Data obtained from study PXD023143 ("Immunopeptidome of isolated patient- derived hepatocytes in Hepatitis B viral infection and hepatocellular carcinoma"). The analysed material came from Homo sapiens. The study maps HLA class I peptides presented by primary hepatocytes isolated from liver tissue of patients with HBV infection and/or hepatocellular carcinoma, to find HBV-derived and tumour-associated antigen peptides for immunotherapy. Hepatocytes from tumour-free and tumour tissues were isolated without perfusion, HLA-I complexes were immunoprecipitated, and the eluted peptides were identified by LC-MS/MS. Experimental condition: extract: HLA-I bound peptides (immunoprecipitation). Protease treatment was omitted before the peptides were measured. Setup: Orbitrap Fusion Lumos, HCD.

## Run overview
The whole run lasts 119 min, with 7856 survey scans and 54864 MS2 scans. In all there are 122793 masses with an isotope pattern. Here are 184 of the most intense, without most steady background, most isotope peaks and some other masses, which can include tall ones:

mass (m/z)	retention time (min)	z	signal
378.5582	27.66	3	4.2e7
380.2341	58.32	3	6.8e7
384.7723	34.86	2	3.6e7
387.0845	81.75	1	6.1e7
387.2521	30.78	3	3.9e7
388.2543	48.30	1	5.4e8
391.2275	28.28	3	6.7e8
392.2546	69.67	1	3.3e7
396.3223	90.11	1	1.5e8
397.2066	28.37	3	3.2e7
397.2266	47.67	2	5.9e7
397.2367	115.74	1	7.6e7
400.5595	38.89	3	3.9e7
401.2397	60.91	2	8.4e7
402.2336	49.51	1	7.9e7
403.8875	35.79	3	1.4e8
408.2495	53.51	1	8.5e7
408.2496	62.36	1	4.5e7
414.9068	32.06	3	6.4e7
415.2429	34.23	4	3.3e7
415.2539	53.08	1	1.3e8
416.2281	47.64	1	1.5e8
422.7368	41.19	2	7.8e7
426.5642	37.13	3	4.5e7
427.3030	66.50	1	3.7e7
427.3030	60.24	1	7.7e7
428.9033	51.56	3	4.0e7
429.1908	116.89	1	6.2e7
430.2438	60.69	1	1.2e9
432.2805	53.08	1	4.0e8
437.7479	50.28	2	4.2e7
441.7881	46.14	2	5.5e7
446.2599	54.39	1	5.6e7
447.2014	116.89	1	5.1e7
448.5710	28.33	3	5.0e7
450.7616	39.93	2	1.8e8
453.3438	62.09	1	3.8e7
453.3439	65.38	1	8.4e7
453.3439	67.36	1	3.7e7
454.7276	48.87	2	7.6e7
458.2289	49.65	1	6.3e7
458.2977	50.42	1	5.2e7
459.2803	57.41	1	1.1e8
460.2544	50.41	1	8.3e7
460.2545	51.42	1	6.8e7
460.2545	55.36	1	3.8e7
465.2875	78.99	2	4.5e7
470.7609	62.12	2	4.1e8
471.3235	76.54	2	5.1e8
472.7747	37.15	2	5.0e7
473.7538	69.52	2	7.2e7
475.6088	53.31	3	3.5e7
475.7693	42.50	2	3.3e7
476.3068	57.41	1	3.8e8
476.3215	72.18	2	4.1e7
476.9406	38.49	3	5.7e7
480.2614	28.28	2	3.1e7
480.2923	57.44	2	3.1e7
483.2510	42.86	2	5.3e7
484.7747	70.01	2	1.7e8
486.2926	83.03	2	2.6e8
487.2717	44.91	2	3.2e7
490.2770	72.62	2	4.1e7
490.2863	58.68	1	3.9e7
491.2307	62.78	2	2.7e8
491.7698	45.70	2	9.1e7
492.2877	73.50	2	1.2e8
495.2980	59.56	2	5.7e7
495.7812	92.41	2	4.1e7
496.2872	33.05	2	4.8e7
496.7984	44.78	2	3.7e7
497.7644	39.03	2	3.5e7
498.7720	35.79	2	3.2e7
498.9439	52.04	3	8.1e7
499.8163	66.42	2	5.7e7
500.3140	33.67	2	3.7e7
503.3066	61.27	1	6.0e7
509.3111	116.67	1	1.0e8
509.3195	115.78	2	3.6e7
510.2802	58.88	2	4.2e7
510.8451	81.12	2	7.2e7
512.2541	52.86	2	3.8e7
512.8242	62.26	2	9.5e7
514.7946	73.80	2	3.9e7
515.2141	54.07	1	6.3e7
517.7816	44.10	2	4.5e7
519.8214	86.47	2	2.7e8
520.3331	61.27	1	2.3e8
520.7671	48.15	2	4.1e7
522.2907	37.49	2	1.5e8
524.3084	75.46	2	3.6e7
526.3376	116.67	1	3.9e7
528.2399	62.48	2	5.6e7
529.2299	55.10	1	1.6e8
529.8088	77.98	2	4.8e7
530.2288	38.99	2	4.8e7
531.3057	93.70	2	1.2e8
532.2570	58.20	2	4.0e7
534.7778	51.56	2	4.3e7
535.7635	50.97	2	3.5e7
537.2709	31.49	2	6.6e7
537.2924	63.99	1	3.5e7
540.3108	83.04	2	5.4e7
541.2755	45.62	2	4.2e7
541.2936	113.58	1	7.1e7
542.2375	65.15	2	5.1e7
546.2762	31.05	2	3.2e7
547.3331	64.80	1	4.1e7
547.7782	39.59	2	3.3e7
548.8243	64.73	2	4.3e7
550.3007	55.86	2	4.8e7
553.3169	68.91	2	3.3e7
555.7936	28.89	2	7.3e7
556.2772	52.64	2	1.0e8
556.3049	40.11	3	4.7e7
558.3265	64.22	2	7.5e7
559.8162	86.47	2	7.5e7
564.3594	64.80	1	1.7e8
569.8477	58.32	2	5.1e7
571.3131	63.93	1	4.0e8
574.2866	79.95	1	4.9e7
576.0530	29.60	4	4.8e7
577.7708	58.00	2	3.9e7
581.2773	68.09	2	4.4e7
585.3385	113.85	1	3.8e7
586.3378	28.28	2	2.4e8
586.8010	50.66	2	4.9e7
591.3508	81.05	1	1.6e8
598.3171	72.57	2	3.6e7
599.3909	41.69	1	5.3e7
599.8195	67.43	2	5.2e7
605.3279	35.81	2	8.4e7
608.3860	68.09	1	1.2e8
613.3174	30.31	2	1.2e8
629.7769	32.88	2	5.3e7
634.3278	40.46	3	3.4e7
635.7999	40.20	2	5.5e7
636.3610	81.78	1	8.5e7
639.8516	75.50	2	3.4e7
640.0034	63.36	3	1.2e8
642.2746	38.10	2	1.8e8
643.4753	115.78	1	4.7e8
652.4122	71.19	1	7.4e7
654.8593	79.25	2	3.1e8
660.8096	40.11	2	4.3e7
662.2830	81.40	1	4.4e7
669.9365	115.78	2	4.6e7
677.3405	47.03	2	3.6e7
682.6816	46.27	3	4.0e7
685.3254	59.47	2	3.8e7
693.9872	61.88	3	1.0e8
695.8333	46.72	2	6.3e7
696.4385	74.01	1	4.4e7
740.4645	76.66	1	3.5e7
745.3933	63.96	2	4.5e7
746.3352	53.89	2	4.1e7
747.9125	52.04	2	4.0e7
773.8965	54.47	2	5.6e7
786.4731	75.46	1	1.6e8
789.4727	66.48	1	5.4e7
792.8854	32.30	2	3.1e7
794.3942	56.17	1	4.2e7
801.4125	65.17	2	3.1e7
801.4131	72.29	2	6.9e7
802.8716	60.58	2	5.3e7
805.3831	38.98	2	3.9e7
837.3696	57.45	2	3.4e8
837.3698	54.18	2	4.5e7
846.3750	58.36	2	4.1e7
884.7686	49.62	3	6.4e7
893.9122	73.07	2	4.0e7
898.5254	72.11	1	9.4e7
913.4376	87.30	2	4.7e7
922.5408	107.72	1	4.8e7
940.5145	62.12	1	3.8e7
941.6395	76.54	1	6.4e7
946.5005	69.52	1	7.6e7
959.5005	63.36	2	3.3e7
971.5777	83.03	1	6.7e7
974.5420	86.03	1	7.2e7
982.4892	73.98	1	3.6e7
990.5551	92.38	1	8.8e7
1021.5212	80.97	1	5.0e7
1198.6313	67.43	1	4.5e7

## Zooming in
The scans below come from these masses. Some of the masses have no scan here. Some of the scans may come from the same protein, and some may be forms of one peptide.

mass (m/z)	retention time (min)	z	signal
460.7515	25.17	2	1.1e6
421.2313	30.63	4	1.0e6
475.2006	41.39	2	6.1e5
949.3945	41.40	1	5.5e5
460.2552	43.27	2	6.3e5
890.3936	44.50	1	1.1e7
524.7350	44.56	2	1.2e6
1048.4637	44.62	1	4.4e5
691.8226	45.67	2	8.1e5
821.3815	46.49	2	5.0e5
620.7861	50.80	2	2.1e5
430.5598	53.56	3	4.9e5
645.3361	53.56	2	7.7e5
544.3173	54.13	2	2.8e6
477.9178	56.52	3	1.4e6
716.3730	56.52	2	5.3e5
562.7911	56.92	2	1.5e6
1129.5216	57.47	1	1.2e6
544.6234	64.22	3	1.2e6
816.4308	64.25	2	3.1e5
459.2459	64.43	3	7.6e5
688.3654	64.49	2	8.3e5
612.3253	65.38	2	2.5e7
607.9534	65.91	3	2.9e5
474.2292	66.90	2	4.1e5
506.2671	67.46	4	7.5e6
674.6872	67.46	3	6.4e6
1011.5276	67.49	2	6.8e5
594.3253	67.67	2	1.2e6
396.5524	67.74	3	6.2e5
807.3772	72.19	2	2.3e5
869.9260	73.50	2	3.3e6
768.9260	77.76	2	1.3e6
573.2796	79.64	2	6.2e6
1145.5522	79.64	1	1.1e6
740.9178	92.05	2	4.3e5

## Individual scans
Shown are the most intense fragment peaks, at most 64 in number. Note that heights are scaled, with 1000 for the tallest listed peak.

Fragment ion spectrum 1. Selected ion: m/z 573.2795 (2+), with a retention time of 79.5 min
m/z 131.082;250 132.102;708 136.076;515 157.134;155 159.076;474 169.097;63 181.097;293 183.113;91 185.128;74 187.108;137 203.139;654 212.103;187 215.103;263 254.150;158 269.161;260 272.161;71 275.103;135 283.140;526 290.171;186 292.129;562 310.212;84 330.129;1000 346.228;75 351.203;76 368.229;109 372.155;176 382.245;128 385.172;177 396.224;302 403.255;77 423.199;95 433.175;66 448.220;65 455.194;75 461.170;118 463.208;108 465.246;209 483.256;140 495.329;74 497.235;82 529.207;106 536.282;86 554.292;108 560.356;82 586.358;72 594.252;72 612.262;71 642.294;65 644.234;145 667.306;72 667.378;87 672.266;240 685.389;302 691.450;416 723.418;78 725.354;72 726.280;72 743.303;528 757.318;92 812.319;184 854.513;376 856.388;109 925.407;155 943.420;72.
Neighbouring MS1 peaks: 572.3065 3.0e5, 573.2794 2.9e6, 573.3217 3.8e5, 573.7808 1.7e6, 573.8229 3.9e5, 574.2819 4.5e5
Matched peaks:
132.102: y1
203.139: y2
290.171: y3
403.255: y4
685.389: y7
215.103: b2
330.129: b3
461.170: b4
672.266: b6
743.303: b7
856.388: b8
943.420: b9
185.128: y2-H2O
272.161: y3-H2O
667.378: y7-H2O
726.280: b7-NH3
925.407: b9-H2O
187.108: a2
433.175: a4
283.140: int PNA
396.224: int PNAL
483.256: int PNALS
554.292: int PNALSA
Best candidate: VDDMPNALSAL [99%]
From: Hemoglobin subunit alpha (HBA1, P69905) (or a close relative)
Another precursor seems to contribute: YQYPVIIHL, 2+, precursor 573.32. Ions: y2 269.161, b2 292.129, y3 382.245, b3 455.194, y4 495.329, y6 691.450, y7 854.513

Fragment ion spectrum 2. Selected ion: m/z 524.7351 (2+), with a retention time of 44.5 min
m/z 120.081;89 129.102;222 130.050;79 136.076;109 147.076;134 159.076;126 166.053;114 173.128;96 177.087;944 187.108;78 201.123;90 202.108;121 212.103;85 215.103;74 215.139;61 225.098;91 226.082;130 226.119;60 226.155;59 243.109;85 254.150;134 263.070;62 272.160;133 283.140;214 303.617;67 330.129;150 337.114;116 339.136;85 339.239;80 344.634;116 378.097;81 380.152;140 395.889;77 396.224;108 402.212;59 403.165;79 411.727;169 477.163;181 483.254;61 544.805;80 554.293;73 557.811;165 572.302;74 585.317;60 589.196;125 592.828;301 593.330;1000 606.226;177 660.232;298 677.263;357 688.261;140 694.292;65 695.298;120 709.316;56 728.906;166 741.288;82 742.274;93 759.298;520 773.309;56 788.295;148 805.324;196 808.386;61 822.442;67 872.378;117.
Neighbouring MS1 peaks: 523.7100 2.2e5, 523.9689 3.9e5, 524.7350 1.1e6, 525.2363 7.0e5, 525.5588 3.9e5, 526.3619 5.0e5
Compared with scan 1, the neutral mass is about 97.09 Da lighter. Recurring here: scan 1's b2 and b3. Shifted by that mass: that scan's b8 to 759.298 (b7 here).
Matched peaks:
177.087: y2
572.302: y6
215.103: b2
330.129: b3
477.163: b4
688.261: b6
759.298: b7
872.378: b8
159.076: y2-H2O
272.160: y3-H2O
554.293: y6-H2O
695.298: b7-CH4SO
741.288: b7-H2O
742.274: b7-NH3
808.386: b8-CH4SO
187.108: a2
283.140: int PNA
378.097: int DDM[+15.9949]
396.224: int PNAL
483.254: int PNALS
Best candidate: VDDM[+15.9949]PNALSA [99%]
From: Hemoglobin subunit alpha (HBA1, P69905) (or a close relative)

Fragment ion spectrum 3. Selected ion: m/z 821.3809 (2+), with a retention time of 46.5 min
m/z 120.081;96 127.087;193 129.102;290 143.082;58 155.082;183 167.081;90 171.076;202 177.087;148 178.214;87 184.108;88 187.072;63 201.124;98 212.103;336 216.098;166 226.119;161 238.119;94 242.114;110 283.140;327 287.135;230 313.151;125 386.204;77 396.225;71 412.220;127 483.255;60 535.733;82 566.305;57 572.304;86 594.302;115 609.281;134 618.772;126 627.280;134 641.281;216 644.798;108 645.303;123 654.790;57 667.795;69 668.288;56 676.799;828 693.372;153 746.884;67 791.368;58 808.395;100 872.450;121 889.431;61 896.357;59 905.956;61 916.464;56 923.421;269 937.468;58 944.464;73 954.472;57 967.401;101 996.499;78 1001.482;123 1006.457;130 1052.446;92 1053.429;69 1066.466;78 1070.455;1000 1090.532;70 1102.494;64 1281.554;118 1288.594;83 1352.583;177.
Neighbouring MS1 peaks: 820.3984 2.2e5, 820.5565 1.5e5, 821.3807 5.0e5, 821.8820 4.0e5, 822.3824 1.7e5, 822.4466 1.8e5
Relative to scan 2, this peptide measures about 593.29 Da heavier. Shared peaks include scan 2's y2 and y6. Moved by the same mass: that scan's b2 to 808.395 (b8 here), b3 to 923.421 (b9 here), b4 to 1070.455 (b10 here), b6 to 1281.554 (b12 here), b7 to 1352.583 (b13 here).
Matched peaks:
177.087: y2
572.304: y6
216.098: b2
287.135: b3
386.204: b4
594.302: b6
693.372: b7
808.395: b8
923.421: b9
1070.455: b10
535.733: b10^2+
1281.554: b12
641.281: b12^2+
1352.583: b13
676.799: b13^2+
791.368: b8-NH3
1006.457: b10-CH4SO
1052.446: b10-H2O
1053.429: b10-NH3
1288.594: b13-CH4SO
667.795: b13-H2O^2+
668.288: b13-NH3^2+
566.305: a6
184.108: int PN-CO
201.124: int LS
212.103: int PN
283.140: int PNA
396.225: int PNAL
483.255: int PNALS
Best candidate: TNAVAHVDDM[+15.9949]PNALSA [99%]
From: Hemoglobin subunit alpha (HBA1, P69905) (or a close relative)

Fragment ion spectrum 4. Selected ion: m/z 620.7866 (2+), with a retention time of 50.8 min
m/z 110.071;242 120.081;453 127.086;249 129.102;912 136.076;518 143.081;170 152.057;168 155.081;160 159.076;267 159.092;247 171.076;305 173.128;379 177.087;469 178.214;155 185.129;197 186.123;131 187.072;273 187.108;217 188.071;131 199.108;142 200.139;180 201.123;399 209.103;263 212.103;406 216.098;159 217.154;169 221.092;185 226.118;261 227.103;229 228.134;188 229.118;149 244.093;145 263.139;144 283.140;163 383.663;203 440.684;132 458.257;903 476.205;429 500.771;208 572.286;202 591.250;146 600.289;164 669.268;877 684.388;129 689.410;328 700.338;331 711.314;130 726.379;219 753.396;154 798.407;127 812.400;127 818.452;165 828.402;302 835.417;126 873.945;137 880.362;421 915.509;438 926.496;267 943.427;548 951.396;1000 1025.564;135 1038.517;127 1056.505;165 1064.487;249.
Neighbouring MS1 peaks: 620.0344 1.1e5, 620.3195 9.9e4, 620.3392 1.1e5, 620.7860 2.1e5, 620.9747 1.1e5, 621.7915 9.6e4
Relative to scan 2, this peptide measures about 192.10 Da heavier. Recurring here: that scan's y2. Moved by the same mass: scan 2's b4 to 669.268 (b6 here), b6 to 880.362 (b8 here), b7 to 951.396 (b9 here), b8 to 1064.487 (b10 here).
Matched peaks:
177.087: y2
209.103: b2
669.268: b6
383.663: b7^2+
880.362: b8
440.684: b8^2+
951.396: b9
476.205: b9^2+
1064.487: b10
159.076: y2-H2O
283.140: int PNA
110.071: immonium H
Best candidate: AHVDDMPNALSA [99%]
From: Hemoglobin subunit alpha (HBA1, P69905) (or a close relative)

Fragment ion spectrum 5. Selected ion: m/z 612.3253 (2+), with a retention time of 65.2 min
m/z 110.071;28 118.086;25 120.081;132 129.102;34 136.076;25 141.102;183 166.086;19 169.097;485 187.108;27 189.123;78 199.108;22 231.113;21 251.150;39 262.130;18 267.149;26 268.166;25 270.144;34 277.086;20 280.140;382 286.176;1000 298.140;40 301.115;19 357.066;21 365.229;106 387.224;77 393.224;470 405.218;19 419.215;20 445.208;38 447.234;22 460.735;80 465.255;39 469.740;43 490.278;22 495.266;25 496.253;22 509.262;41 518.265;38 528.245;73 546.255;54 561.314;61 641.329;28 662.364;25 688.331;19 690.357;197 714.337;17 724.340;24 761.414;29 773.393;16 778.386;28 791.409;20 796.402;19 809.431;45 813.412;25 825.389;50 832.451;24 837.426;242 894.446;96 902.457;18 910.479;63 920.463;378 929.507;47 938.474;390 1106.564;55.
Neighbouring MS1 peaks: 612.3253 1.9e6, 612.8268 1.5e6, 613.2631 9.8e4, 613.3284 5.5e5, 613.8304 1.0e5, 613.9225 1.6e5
Matched peaks:
118.086: y1
189.123: y2
286.176: y3
387.224: y4
280.140: b3
393.224: b4
490.278: b5
561.314: b6
690.357: b7
837.426: b8
419.215: b8^2+
938.474: b9
469.740: b9^2+
518.265: b10^2+
1106.564: b11
268.166: y3-H2O
813.412: y8-H2O
262.130: b3-H2O
920.463: b9-H2O
460.735: b9-H2O^2+
509.262: b10-H2O^2+
365.229: a4
662.364: a7
809.431: a8
910.479: a9
141.102: int PA-CO
169.097: int PA
199.108: int TP
251.150: int HL
270.144: int TPA
298.140: int PAE
445.208: int PAEF
546.255: int PAEFT
110.071: immonium H
120.081: immonium F
Best candidate: AAHLPAEFTPAV [99%]
From: Hemoglobin subunit alpha (HBA1, P69905) (or a close relative)

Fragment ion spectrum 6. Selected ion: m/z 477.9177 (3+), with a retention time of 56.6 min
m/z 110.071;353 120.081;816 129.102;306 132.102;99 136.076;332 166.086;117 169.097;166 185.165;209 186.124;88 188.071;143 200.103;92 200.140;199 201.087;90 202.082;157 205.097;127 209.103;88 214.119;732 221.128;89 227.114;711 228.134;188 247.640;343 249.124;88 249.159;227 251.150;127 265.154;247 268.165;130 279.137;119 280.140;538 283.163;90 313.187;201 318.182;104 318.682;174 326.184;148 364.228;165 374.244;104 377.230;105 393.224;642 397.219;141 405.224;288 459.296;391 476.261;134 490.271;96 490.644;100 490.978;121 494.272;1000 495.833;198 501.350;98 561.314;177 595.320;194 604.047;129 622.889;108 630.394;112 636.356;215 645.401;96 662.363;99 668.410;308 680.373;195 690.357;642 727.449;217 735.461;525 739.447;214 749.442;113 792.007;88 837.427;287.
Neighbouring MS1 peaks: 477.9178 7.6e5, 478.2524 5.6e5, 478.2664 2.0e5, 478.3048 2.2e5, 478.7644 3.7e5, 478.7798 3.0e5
Relative to scan 5, this peptide measures about 208.10 Da heavier. Recurring here: scan 5's b3, b4, b6, b7 and b8. Shifted by that mass: scan 5's y1 to 326.184 (y3 here), y2 to 397.219 (y4 here), y3 to 494.272 (y5 here), y4 to 595.320 (y6 here).
Matched peaks:
227.114: y2
326.184: y3
397.219: y4
494.272: y5
247.640: y5^2+
595.320: y6
280.140: b3
393.224: b4
561.314: b6
690.357: b7
837.427: b8
209.103: y2-H2O
662.363: a7
169.097: int PA
201.087: int AE
221.128: int FT-CO
249.124: int FT
251.150: int HL
268.165: int PAV
405.224: int PAVH
110.071: immonium H
120.081: immonium F
Best candidate: AAHLPAEFTPAVHA [99%]
From: Hemoglobin subunit alpha (HBA1, P69905) (or a close relative)

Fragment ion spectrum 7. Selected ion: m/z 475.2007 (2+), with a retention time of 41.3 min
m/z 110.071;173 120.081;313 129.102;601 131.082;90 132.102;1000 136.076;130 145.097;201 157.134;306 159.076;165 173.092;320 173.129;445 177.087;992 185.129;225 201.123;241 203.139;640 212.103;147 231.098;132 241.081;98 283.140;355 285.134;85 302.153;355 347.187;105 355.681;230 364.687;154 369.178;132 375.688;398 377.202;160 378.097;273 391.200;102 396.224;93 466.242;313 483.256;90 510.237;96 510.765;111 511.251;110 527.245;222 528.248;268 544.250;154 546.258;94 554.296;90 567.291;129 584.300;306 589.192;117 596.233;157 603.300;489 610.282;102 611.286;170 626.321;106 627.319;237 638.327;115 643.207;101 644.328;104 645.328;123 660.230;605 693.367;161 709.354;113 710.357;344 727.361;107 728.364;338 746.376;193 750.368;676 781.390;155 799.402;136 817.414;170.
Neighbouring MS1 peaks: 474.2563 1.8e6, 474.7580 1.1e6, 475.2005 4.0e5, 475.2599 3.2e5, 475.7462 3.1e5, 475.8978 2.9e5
Compared with scan 2, the neutral mass is about 99.07 Da lighter. Shared peaks include scan 2's y2. Moved by the same mass: scan 2's b4 to 378.097 (b3 here), b6 to 589.192 (b5 here), b7 to 660.230 (b6 here).
Matched peaks:
177.087: y2
378.097: b3
589.192: b5
660.230: b6
159.076: y2-H2O
554.296: y6-H2O
596.233: b6-CH4SO
643.207: b6-NH3
Best candidate: DDM[+15.9949]PNALSA [85%]
From: Hemoglobin subunit alpha (HBA1, P69905) (or a close relative)

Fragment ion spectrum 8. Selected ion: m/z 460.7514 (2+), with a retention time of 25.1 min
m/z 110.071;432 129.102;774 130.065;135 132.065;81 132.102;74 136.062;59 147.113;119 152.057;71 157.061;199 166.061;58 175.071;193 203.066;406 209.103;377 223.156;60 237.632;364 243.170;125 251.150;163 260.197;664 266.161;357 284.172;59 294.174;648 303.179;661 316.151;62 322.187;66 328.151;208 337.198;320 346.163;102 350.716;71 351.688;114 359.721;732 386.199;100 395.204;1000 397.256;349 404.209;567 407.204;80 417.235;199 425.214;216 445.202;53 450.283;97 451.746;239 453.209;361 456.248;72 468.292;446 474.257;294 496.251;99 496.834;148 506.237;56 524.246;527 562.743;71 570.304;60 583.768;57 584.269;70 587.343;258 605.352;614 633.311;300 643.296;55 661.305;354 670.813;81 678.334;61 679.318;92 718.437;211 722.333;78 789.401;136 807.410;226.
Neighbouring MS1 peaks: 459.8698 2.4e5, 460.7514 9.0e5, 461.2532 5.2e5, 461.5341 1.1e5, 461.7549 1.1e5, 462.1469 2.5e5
Matched peaks:
132.102: y1
260.197: y2
397.256: y3
468.292: y4
605.352: y5
303.179: y5^2+
718.437: y6
359.721: y6^2+
417.235: y7^2+
203.066: b2
316.151: b3
453.209: b4
524.246: b5
661.305: b6
789.401: b7
395.204: b7^2+
243.170: y2-NH3
450.283: y4-H2O
506.237: b5-H2O
643.296: b6-H2O
386.199: b7-H2O^2+
175.071: a2
425.214: a4
496.251: a5
633.311: a6
451.746: p-H2O^2+
209.103: int HA
223.156: int LH-CO
251.150: int LH
266.161: int HK
322.187: int LHA
337.198: int AHK
346.163: int HAH
474.257: int HAHK
110.071: immonium H
Best candidate: SDLHAHKL [99%]
From: Hemoglobin subunit alpha (HBA1, P69905) (or a close relative)

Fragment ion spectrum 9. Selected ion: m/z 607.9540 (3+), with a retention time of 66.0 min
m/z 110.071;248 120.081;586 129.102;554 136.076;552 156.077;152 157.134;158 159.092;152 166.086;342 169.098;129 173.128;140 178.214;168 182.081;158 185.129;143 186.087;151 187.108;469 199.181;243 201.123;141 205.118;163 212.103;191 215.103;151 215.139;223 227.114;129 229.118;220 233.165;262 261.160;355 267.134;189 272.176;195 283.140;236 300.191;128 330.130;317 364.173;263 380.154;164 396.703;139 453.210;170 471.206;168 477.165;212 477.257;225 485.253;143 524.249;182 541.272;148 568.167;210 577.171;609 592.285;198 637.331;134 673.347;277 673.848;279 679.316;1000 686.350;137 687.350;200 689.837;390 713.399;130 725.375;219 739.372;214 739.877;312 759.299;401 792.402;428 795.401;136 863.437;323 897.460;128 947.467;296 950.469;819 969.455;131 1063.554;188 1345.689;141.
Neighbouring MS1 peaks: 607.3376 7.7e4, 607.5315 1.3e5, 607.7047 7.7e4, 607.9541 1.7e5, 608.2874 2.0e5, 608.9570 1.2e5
Relative to scan 2, the neutral mass is about 773.38 Da heavier. Recurring here: scan 2's b2, b3, b4 and b7. Shifted by that mass: that scan's y2 to 950.469 (y9 here), y6 to 1345.689 (y13 here).
Matched peaks:
156.077: y1
227.114: y2
364.173: y3
477.257: y4
592.285: y5
679.316: y6
792.402: y7
396.703: y7^2+
863.437: y8
950.469: y9
1063.554: y10
1345.689: y13
673.347: y13^2+
215.103: b2
330.130: b3
477.165: b4
759.299: b7
187.108: a2
283.140: int PNA
453.210: int SDLH
110.071: immonium H
673.848: y13^2+ M+1
Best candidate: VDDM[+15.9949]PNALSALSDLHAH [99%]
From: Hemoglobin subunit alpha (HBA1, P69905) (or a close relative)

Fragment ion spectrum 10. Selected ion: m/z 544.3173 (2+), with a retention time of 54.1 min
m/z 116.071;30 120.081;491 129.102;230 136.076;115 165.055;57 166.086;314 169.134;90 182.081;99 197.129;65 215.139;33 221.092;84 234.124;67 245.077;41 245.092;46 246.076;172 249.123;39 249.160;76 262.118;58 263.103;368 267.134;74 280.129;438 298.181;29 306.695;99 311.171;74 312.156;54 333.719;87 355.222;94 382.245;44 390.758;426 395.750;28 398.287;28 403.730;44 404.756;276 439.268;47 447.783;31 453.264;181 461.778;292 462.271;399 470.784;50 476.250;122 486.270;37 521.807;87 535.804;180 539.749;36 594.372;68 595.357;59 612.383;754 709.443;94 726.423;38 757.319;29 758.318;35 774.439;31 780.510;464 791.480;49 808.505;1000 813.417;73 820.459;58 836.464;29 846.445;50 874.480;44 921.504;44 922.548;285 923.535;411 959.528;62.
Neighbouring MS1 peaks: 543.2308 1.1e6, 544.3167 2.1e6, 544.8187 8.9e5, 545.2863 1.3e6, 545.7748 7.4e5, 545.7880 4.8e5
Matched peaks:
166.086: y1
280.129: y2
476.250: y4
846.445: y7
959.528: y8
398.287: b3
612.383: b5
306.695: b5^2+
709.443: b6
355.222: b6^2+
808.505: b7
404.756: b7^2+
922.548: b8
461.778: b8^2+
262.118: y2-H2O
263.103: y2-NH3
594.372: b5-H2O
595.357: b5-NH3
298.181: b5-NH3^2+
791.480: b7-NH3
395.750: b7-H2O^2+
453.264: b8-NH3^2+
780.510: a7
535.804: p-NH3^2+
169.134: int PV-CO
197.129: int PV
311.171: int PVN
312.156: int VDP
120.081: immonium F
Best candidate: KLRVDPVNF [99%]
From: Hemoglobin subunit alpha (HBA1, P69905) (or a close relative)

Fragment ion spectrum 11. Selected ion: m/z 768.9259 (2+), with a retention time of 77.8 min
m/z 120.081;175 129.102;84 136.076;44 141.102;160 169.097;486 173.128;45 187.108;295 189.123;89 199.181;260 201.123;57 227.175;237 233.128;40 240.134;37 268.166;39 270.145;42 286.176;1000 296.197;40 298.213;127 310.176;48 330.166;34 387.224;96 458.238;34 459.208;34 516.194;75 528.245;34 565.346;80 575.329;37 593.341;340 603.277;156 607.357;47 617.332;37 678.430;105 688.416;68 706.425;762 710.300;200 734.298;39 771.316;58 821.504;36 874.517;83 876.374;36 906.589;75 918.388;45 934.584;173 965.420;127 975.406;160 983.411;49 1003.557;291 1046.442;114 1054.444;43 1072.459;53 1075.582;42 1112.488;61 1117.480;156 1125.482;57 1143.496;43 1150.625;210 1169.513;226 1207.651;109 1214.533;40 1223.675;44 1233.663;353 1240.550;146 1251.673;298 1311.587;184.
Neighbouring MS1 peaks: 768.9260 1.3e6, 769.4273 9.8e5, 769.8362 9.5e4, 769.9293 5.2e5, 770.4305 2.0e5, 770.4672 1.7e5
Against scan 5, this peptide measures about 313.20 Da heavier. The peaks in common include that scan's y2, y3 and y4. Shifted by that mass: that scan's b3 to 593.341 (b6 here), b4 to 706.425 (b7 here), b6 to 874.517 (b9 here), b7 to 1003.557 (b10 here), b8 to 1150.625 (b11 here).
Matched peaks:
189.123: y2
286.176: y3
387.224: y4
201.123: b2
593.341: b6
706.425: b7
874.517: b9
1003.557: b10
1150.625: b11
1251.673: b12
268.166: y3-H2O
296.197: b3-H2O
575.329: b6-H2O
688.416: b7-H2O
1233.663: b12-H2O
617.332: b12-H2O^2+
173.128: a2
565.346: a6
678.430: a7
1223.675: a12
141.102: int PA-CO
169.097: int PA
270.145: int TPA
120.081: immonium F
Best candidate: VTLAAHLPAEFTPAV [99%]
From: Hemoglobin subunit alpha (HBA1, P69905) (or a close relative)

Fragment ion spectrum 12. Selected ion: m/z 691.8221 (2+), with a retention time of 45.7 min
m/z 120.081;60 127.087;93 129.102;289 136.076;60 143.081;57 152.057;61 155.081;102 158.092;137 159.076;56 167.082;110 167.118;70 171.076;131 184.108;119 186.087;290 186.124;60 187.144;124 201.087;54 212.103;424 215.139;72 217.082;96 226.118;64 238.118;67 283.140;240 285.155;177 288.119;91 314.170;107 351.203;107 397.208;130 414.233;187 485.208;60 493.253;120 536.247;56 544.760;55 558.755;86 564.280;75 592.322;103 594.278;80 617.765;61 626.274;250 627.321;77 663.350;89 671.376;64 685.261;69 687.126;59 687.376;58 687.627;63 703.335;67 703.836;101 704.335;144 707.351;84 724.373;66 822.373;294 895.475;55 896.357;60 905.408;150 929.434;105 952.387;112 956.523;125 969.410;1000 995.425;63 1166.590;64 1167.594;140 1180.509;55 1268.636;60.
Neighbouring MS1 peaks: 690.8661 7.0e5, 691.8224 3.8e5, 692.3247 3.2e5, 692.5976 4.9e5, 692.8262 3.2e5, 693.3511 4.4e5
Matched peaks:
414.233: y4
186.087: b2
285.155: b3
493.253: b5
592.322: b6
707.351: b7
822.373: b8
969.410: b9
485.208: b9^2+
1180.509: b11
626.274: b12^2+
397.208: y4-NH3
905.408: b9-CH4SO
952.387: b9-NH3
617.765: b12-NH3^2+
158.092: a2
283.140: int PNA
Best candidate: NAVAHVDDM[+15.9949]PNAL [99%]
From: Hemoglobin subunit alpha (HBA1, P69905) (or a close relative)

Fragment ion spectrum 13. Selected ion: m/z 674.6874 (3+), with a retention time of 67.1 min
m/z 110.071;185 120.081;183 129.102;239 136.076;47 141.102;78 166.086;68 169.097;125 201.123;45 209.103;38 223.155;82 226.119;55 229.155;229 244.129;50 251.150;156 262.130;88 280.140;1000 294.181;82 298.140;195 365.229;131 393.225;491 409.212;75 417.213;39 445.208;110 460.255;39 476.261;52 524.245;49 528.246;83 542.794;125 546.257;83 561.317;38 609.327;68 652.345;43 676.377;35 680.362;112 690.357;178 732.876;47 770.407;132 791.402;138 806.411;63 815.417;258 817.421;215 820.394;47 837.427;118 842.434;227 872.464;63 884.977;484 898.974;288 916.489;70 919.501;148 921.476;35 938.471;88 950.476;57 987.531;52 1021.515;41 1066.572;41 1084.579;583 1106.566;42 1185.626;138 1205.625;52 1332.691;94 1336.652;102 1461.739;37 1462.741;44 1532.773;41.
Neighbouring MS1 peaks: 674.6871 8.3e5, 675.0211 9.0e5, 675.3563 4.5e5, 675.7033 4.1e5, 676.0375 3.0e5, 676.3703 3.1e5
Relative to scan 6, this peptide measures about 590.31 Da heavier. Recurring here: that scan's b3, b4, b6, b7 and b8. Moved by the same mass, divided by the ion's charge: scan 6's y2 to 817.421 (y7 here), y3 to 916.489 (y8 here), y4 to 987.531 (y9 here), y5 to 1084.579 (y10 here), y5^2+ to 542.794 (y10^2+ here).
Matched peaks:
166.086: y1
294.181: y2
409.212: y3
609.327: y5
680.362: y6
817.421: y7
916.489: y8
987.531: y9
1084.579: y10
542.794: y10^2+
1185.626: y11
1332.691: y12
1461.739: y13
1532.773: y14
815.417: y15^2+
280.140: b3
393.225: b4
561.317: b6
690.357: b7
837.427: b8
938.471: b9
1106.566: b11
1205.625: b12
1066.572: y10-H2O
806.411: y15-H2O^2+
262.130: b3-H2O
365.229: a4
141.102: int PA-CO
169.097: int PA
201.123: int SL
209.103: int AH
223.155: int HL-CO
244.129: int DK
251.150: int HL
298.140: int PAE
417.213: int FTPA
445.208: int PAEF
476.261: int PAVHA
546.257: int PAEFT
110.071: immonium H
120.081: immonium F
1462.741: y13 M+1
Best candidate: AAHLPAEFTPAVHASLDKF [99%]
From: Hemoglobin subunit alpha (HBA1, P69905) (or a close relative)

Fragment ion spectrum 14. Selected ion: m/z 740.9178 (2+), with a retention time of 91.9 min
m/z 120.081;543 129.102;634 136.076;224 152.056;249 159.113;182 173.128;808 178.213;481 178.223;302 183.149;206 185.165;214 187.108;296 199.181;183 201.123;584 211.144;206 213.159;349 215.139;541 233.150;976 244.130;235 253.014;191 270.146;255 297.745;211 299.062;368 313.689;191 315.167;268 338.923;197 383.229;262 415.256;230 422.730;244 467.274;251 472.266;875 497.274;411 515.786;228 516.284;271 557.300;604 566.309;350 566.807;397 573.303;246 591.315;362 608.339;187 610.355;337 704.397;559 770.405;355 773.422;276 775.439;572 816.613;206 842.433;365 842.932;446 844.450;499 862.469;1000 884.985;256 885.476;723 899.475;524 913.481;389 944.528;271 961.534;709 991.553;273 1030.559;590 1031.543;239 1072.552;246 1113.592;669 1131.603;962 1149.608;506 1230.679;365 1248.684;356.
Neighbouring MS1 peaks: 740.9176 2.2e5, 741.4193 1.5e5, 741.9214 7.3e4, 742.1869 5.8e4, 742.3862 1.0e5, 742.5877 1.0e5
Matched peaks:
233.150: y2
201.123: b2
591.315: b5
704.397: b6
775.439: b7
862.469: b8
961.534: b9
1149.608: b11
1248.684: b12
215.139: y2-H2O
415.256: y4-H2O
573.303: b5-H2O
844.450: b8-H2O
422.730: b8-H2O^2+
472.266: b9-H2O^2+
1030.559: b10-H2O
1031.543: b10-NH3
515.786: b10-H2O^2+
1131.603: b11-H2O
566.309: b11-H2O^2+
1230.679: b12-H2O
173.128: a2
159.113: int SV-CO
185.165: int VL-CO
187.108: int SV
213.159: int VL
244.130: int DK
120.081: immonium F
516.284: b10-H2O^2+ M+1
566.807: b11-H2O^2+ M+1
Best candidate: SLDKFLASVSTVLT [99%]
From: Hemoglobin subunit alpha (HBA1, P69905) (or a close relative)

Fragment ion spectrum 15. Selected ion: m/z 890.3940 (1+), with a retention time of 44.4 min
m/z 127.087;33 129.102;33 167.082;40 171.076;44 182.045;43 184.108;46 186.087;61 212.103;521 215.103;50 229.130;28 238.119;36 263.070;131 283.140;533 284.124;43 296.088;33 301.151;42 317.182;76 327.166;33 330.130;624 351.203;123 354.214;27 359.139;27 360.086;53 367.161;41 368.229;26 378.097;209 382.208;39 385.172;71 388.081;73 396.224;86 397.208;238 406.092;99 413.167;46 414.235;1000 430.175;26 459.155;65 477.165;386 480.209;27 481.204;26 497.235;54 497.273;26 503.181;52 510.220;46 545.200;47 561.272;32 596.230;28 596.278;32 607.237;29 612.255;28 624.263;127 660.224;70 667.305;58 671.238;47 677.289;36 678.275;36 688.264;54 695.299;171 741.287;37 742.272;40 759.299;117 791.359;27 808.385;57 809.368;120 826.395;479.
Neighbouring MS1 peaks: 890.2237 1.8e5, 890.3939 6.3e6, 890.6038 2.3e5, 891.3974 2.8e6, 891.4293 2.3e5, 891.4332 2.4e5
Compared with scan 2, the neutral mass is about 158.07 Da lighter. Shared peaks include that scan's b2, b3, b4, b6 and b7. Moved by the same mass: that scan's y6 to 414.235 (y4 here).
Matched peaks:
317.182: y3
414.235: y4
561.272: y5
215.103: b2
330.130: b3
477.165: b4
688.264: b6
759.299: b7
396.224: y4-H2O
397.208: y4-NH3
497.273: y5-CH4SO
413.167: b4-CH4SO
459.155: b4-H2O
510.220: b5-CH4SO
624.263: b6-CH4SO
671.238: b6-NH3
695.299: b7-CH4SO
741.287: b7-H2O
742.272: b7-NH3
826.395: p-CH4SO
283.140: int PNA
359.139: int M[+15.9949]PN
378.097: int DDM[+15.9949]
430.175: int M[+15.9949]PNA
Best candidate: VDDM[+15.9949]PNAL [99%]
From: Hemoglobin subunit alpha (HBA1, P69905) (or a close relative)

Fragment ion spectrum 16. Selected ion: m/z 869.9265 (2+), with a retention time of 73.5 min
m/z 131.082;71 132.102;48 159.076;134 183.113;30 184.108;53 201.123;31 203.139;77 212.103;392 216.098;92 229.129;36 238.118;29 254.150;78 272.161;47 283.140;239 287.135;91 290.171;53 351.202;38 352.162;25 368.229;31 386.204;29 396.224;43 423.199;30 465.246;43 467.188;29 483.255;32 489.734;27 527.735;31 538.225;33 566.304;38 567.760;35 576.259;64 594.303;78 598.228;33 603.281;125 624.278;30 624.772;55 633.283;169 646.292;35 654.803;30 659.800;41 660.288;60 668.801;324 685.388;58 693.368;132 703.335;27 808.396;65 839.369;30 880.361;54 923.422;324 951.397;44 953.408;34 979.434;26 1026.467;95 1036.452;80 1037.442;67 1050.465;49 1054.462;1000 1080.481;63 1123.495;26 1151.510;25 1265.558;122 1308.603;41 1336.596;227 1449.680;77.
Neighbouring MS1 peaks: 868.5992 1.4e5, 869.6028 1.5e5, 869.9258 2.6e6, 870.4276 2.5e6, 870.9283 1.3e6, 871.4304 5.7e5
Compared with scan 1, this peptide measures about 593.29 Da heavier. Shared peaks include scan 1's y1, y2, y3 and y7. Moved by the same mass: scan 1's b2 to 808.396 (b8 here), b3 to 923.422 (b9 here), b4 to 1054.462 (b10 here), b6 to 1265.558 (b12 here), b7 to 1336.596 (b13 here).
Matched peaks:
132.102: y1
203.139: y2
290.171: y3
685.388: y7
216.098: b2
287.135: b3
386.204: b4
594.303: b6
693.368: b7
808.396: b8
923.422: b9
1054.462: b10
527.735: b10^2+
1151.510: b11
576.259: b11^2+
1265.558: b12
633.283: b12^2+
1336.596: b13
668.801: b13^2+
1449.680: b14
272.161: y3-H2O
1036.452: b10-H2O
1037.442: b10-NH3
624.278: b12-H2O^2+
624.772: b12-NH3^2+
659.800: b13-H2O^2+
660.288: b13-NH3^2+
566.304: a6
1026.467: a10
1308.603: a13
131.082: int SA-CO
159.076: int SA
183.113: int LS-H2O
184.108: int PN-CO
201.123: int LS
212.103: int PN
283.140: int PNA
352.162: int HVD
396.224: int PNAL
423.199: int AHVD
467.188: int HVDD
483.255: int PNALS
Best candidate: TNAVAHVDDMPNALSAL [99%]
From: Hemoglobin subunit alpha (HBA1, P69905) (or a close relative)

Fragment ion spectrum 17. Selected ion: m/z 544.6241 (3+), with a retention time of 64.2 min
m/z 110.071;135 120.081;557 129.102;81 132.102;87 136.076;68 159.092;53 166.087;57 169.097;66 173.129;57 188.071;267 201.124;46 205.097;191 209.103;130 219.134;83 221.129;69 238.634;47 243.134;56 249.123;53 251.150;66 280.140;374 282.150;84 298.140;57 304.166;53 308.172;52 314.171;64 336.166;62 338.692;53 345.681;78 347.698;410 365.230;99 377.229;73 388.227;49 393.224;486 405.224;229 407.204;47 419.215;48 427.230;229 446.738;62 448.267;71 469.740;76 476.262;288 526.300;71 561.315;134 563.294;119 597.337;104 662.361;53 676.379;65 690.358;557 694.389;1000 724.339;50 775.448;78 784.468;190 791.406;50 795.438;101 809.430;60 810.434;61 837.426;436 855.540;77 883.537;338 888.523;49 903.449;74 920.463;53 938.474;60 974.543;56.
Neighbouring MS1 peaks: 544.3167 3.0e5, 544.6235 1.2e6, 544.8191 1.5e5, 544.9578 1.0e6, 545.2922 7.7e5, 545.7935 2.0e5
Relative to scan 6, the neutral mass is about 200.12 Da heavier. Recurring here: scan 6's b3, b4, b6, b7 and b8. Moved by the same mass, divided by the ion's charge: scan 6's y2 to 427.230 (y4 here), y3 to 526.300 (y5 here), y4 to 597.337 (y6 here), y5 to 694.389 (y7 here), y5^2+ to 347.698 (y7^2+ here).
Matched peaks:
132.102: y1
219.134: y2
427.230: y4
526.300: y5
597.337: y6
694.389: y7
347.698: y7^2+
795.438: y8
280.140: b3
393.224: b4
561.315: b6
690.358: b7
345.681: b7^2+
837.426: b8
419.215: b8^2+
938.474: b9
469.740: b9^2+
201.124: y2-H2O
676.379: y7-H2O
338.692: y7-H2O^2+
920.463: b9-H2O
365.230: a4
662.361: a7
809.430: a8
169.097: int PA
209.103: int AH
221.129: int FT-CO
249.123: int FT
251.150: int HL
298.140: int PAE
308.172: int AVH
405.224: int PAVH
476.262: int PAVHA
563.294: int PAVHAS
110.071: immonium H
120.081: immonium F
810.434: a8 M+1
Best candidate: AAHLPAEFTPAVHASL [99%]
From: Hemoglobin subunit alpha (HBA1, P69905) (or a close relative)

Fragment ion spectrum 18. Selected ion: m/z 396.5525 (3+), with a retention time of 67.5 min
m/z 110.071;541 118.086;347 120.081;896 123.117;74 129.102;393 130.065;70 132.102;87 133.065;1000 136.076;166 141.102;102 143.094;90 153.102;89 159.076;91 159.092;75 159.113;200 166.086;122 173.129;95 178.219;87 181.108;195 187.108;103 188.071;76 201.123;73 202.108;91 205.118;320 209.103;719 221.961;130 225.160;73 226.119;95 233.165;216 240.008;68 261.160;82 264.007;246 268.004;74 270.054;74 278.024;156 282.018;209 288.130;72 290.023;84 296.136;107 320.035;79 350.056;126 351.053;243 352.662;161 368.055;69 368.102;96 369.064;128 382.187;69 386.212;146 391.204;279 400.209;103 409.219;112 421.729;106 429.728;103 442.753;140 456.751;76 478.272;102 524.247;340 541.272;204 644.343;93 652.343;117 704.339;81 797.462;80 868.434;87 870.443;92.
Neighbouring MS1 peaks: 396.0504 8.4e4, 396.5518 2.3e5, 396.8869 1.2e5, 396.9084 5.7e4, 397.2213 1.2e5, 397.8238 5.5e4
Matched peaks:
118.086: y1
205.118: y2
209.103: b2
296.136: b3
409.219: b4
524.247: b5
652.343: b6
400.209: b7^2+
456.751: b8^2+
187.108: y2-H2O
181.108: a2
110.071: immonium H
120.081: immonium F
Best candidate: HASLDKFLASV [99%]
From: Hemoglobin subunit alpha (HBA1, P69905) (or a close relative)

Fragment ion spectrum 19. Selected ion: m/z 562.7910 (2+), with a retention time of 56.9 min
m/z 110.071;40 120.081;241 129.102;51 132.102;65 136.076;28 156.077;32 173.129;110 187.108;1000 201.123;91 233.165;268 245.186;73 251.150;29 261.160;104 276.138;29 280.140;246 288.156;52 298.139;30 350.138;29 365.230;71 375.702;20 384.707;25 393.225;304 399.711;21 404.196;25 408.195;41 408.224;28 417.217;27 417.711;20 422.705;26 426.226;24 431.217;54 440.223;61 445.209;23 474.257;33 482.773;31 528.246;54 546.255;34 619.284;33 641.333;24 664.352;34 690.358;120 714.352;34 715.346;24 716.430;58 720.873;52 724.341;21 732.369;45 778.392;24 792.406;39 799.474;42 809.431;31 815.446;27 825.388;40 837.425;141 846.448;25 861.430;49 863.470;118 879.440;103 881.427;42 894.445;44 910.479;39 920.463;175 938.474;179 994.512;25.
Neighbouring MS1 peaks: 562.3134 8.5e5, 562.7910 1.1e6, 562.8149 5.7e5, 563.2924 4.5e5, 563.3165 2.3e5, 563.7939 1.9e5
Relative to scan 5, the neutral mass is about 99.07 Da lighter. Shared peaks include that scan's b3, b4, b7, b8 and b9. Moved by the same mass: scan 5's y3 to 187.108 (y2 here), y4 to 288.156 (y3 here).
Matched peaks:
187.108: y2
288.156: y3
280.140: b3
393.225: b4
690.358: b7
837.425: b8
938.474: b9
417.217: y4-H2O
546.255: y5-H2O
714.352: y7-H2O
920.463: b9-H2O
365.230: a4
809.431: a8
910.479: a9
251.150: int HL
298.139: int PAE
445.209: int PAEF
110.071: immonium H
120.081: immonium F
Best candidate: AAHLPAEFTPA [99%]
From: Hemoglobin subunit alpha (HBA1, P69905) (or a close relative)
Another precursor seems to contribute: FLM[+15.9949]KQQSLL, 2+, precursor 562.31. Ions: y1 132.102, y2 245.186, b2 261.160, b3 408.195, b5 664.352, y6 716.430, b6 792.406, y7 863.470, b7 879.440

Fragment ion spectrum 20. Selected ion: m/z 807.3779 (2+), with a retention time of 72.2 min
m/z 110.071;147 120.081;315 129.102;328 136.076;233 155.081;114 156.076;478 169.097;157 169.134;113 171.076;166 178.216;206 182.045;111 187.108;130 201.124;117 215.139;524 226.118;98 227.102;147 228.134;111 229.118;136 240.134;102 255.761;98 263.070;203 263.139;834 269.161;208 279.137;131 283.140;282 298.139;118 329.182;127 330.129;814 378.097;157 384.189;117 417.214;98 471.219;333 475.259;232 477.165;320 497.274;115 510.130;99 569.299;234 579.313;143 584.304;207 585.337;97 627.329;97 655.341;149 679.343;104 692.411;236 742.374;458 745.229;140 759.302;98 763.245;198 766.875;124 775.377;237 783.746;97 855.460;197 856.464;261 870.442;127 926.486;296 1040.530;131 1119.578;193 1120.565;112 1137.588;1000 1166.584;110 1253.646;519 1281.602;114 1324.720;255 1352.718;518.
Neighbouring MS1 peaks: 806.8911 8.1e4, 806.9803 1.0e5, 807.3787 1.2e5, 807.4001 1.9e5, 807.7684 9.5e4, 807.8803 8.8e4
Against scan 9, the neutral mass is about 208.10 Da lighter. Recurring here: scan 9's b3, b4, b7 and y1. Moved by the same mass: that scan's y4 to 269.161 (y2 here), y5 to 384.189 (y3 here), y6 to 471.219 (y4 here), y7 to 584.304 (y5 here), y8 to 655.341 (y6 here).
Matched peaks:
156.076: y1
269.161: y2
384.189: y3
471.219: y4
584.304: y5
655.341: y6
742.374: y7
855.460: y8
926.486: y9
1040.530: y10
1137.588: y11
569.299: y11^2+
330.129: b3
477.165: b4
759.302: b7
1119.578: y11-H2O
1120.565: y11-NH3
1281.602: b13-CH4SO
187.108: a2
775.377: p-CH4SO^2+
283.140: int PNA
378.097: int DDM[+15.9949]
110.071: immonium H
Best candidate: VDDM[+15.9949]PNALSALSDLH [99%]
From: Hemoglobin subunit alpha (HBA1, P69905) (or a close relative)

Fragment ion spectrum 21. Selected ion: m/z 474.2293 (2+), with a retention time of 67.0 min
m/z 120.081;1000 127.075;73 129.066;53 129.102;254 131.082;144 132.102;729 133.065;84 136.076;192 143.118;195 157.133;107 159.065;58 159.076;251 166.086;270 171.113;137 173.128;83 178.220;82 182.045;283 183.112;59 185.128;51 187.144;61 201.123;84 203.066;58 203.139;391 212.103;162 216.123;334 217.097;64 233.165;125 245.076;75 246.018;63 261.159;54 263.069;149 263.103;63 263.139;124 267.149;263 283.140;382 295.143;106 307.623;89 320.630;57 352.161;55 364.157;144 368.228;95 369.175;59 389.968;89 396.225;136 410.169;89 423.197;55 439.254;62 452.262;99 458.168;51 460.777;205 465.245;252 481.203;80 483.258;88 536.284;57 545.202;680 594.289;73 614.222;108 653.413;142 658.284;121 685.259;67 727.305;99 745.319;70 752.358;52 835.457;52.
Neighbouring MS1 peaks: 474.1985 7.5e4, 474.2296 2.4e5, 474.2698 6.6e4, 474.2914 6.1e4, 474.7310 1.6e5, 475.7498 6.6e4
Relative to scan 1, the neutral mass is about 198.10 Da lighter. The peaks in common include that scan's y1 and y2. Shifted by that mass: that scan's b4 to 263.069 (b2 here), b7 to 545.202 (b5 here), b8 to 658.284 (b6 here), b9 to 745.319 (b7 here).
Matched peaks:
132.102: y1
203.139: y2
263.069: b2
545.202: b5
658.284: b6
745.319: b7
185.128: y2-H2O
410.169: b4-CH4SO
481.203: b5-CH4SO
594.289: b6-CH4SO
727.305: b7-H2O
752.358: b8-CH4SO
283.140: int PNA
396.225: int PNAL
483.258: int PNALS
Best candidate: DM[+15.9949]PNALSAL [99%]
From: Hemoglobin subunit alpha (HBA1, P69905) (or a close relative)

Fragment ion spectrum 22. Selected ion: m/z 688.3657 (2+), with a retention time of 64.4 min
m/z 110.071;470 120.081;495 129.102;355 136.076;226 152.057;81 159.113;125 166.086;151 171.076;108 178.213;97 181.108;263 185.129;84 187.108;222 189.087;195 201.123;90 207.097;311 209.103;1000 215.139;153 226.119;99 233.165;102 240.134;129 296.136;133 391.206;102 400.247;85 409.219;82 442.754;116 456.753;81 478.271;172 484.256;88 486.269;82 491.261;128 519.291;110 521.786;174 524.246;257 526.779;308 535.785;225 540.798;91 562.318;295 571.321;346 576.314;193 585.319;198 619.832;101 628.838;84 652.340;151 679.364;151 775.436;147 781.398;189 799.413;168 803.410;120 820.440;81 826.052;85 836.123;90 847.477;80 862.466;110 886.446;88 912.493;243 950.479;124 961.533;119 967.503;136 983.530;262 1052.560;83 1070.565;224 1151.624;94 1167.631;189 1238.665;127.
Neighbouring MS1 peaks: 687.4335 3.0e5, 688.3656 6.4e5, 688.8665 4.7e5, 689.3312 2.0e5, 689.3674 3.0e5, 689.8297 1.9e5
Against scan 18, the neutral mass is about 188.08 Da heavier. Recurring here: that scan's b2, b3, b4, b5, b6 and b8^2+.
Matched peaks:
207.097: y2
967.503: y9
484.256: y9^2+
540.798: y10^2+
1167.631: y11
1238.665: y12
619.832: y12^2+
209.103: b2
296.136: b3
409.219: b4
524.246: b5
652.340: b6
799.413: b7
912.493: b8
456.753: b8^2+
983.530: b9
1070.565: b10
535.785: b10^2+
585.319: b11^2+
628.838: b12^2+
189.087: y2-H2O
950.479: y9-NH3
391.206: b4-H2O
781.398: b7-H2O
1052.560: b10-H2O
526.779: b10-H2O^2+
1151.624: b11-H2O
576.314: b11-H2O^2+
181.108: a2
679.364: p-H2O^2+
159.113: int SV-CO
185.129: int LA
187.108: int SV
201.123: int SL
110.071: immonium H
120.081: immonium F
Best candidate: HASLDKFLASVST [99%]
From: Hemoglobin subunit alpha (HBA1, P69905) (or a close relative)

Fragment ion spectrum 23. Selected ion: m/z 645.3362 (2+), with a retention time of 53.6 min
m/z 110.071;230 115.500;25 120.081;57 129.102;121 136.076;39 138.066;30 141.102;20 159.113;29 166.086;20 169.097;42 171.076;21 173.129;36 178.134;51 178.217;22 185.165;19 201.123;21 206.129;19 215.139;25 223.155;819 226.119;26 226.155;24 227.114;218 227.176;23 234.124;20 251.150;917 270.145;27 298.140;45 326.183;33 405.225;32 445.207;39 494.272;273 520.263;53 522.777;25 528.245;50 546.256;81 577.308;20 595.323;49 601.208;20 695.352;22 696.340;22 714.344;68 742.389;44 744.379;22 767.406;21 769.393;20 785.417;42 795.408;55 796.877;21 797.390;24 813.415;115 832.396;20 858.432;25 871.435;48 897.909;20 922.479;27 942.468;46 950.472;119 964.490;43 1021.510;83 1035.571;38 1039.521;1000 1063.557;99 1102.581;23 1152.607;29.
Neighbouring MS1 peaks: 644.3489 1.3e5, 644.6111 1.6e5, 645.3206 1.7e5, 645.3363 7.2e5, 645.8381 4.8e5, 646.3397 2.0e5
Against scan 6, the neutral mass is about 142.07 Da lighter. The peaks in common include that scan's y2, y3, y5 and y6. Moved by the same mass: that scan's b4 to 251.150 (b2 here), b8 to 695.352 (b6 here).
Matched peaks:
227.114: y2
326.183: y3
494.272: y5
595.323: y6
742.389: y7
871.435: y8
942.468: y9
1039.521: y10
520.263: y10^2+
1152.607: y11
251.150: b2
695.352: b6
964.490: b9
1063.557: b10
577.308: y6-H2O
1021.510: y10-H2O
223.155: a2
141.102: int PA-CO
169.097: int PA
270.145: int TPA
298.140: int PAE
405.225: int PAVH
445.207: int PAEF
546.256: int PAEFT
110.071: immonium H
120.081: immonium F
Best candidate: HLPAEFTPAVHA [99%]
From: Hemoglobin subunit alpha (HBA1, P69905) (or a close relative)

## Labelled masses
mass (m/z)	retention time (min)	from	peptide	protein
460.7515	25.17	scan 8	SDLHAHKL	HBA1 (or a close relative)
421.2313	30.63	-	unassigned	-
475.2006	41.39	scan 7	DDM[+15.9949]PNALSA	HBA1 (or a close relative)
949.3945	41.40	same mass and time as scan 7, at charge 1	DDM[+15.9949]PNALSA	HBA1 (or a close relative)
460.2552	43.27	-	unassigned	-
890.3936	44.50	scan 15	VDDM[+15.9949]PNAL	HBA1 (or a close relative)
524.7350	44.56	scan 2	VDDM[+15.9949]PNALSA	HBA1 (or a close relative)
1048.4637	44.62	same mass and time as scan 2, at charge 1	VDDM[+15.9949]PNALSA	HBA1 (or a close relative)
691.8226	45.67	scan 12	NAVAHVDDM[+15.9949]PNAL	HBA1 (or a close relative)
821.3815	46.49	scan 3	TNAVAHVDDM[+15.9949]PNALSA	HBA1 (or a close relative)
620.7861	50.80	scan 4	AHVDDMPNALSA	HBA1 (or a close relative)
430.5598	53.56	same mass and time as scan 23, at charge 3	HLPAEFTPAVHA	HBA1 (or a close relative)
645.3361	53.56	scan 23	HLPAEFTPAVHA	HBA1 (or a close relative)
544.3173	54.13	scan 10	KLRVDPVNF	HBA1 (or a close relative)
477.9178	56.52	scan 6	AAHLPAEFTPAVHA	HBA1 (or a close relative)
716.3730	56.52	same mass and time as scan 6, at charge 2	AAHLPAEFTPAVHA	HBA1 (or a close relative)
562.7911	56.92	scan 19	AAHLPAEFTPA	HBA1 (or a close relative)
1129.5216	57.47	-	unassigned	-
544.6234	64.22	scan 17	AAHLPAEFTPAVHASL	HBA1 (or a close relative)
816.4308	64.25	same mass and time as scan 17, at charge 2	AAHLPAEFTPAVHASL	HBA1 (or a close relative)
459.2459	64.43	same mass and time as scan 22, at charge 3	HASLDKFLASVST	HBA1 (or a close relative)
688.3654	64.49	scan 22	HASLDKFLASVST	HBA1 (or a close relative)
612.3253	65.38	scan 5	AAHLPAEFTPAV	HBA1 (or a close relative)
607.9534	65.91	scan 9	VDDM[+15.9949]PNALSALSDLHAH	HBA1 (or a close relative)
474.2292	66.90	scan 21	DM[+15.9949]PNALSAL	HBA1 (or a close relative)
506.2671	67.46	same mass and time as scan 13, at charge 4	AAHLPAEFTPAVHASLDKF	HBA1 (or a close relative)
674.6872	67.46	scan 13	AAHLPAEFTPAVHASLDKF	HBA1 (or a close relative)
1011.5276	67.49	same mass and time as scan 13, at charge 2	AAHLPAEFTPAVHASLDKF	HBA1 (or a close relative)
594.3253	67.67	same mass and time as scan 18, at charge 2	HASLDKFLASV	HBA1 (or a close relative)
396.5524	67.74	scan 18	HASLDKFLASV	HBA1 (or a close relative)
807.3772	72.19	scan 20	VDDM[+15.9949]PNALSALSDLH	HBA1 (or a close relative)
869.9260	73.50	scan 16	TNAVAHVDDMPNALSAL	HBA1 (or a close relative)
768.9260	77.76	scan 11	VTLAAHLPAEFTPAV	HBA1 (or a close relative)
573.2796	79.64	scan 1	VDDMPNALSAL	HBA1 (or a close relative)
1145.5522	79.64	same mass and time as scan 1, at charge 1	VDDMPNALSAL	HBA1 (or a close relative)
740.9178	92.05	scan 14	SLDKFLASVSTVLT	HBA1 (or a close relative)

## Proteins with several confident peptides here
- Scans 1, 2, 3, 4, 5, 6, 7, 8, 9, 10, 11, 12, 13, 14, 15, 16, 17, 18, 19, 20, 21, 22 and 23: 23 peptides of Hemoglobin subunit alpha (HBA1, P69905). These scans cover residues 68-99 and 108-138 of its 142 residues.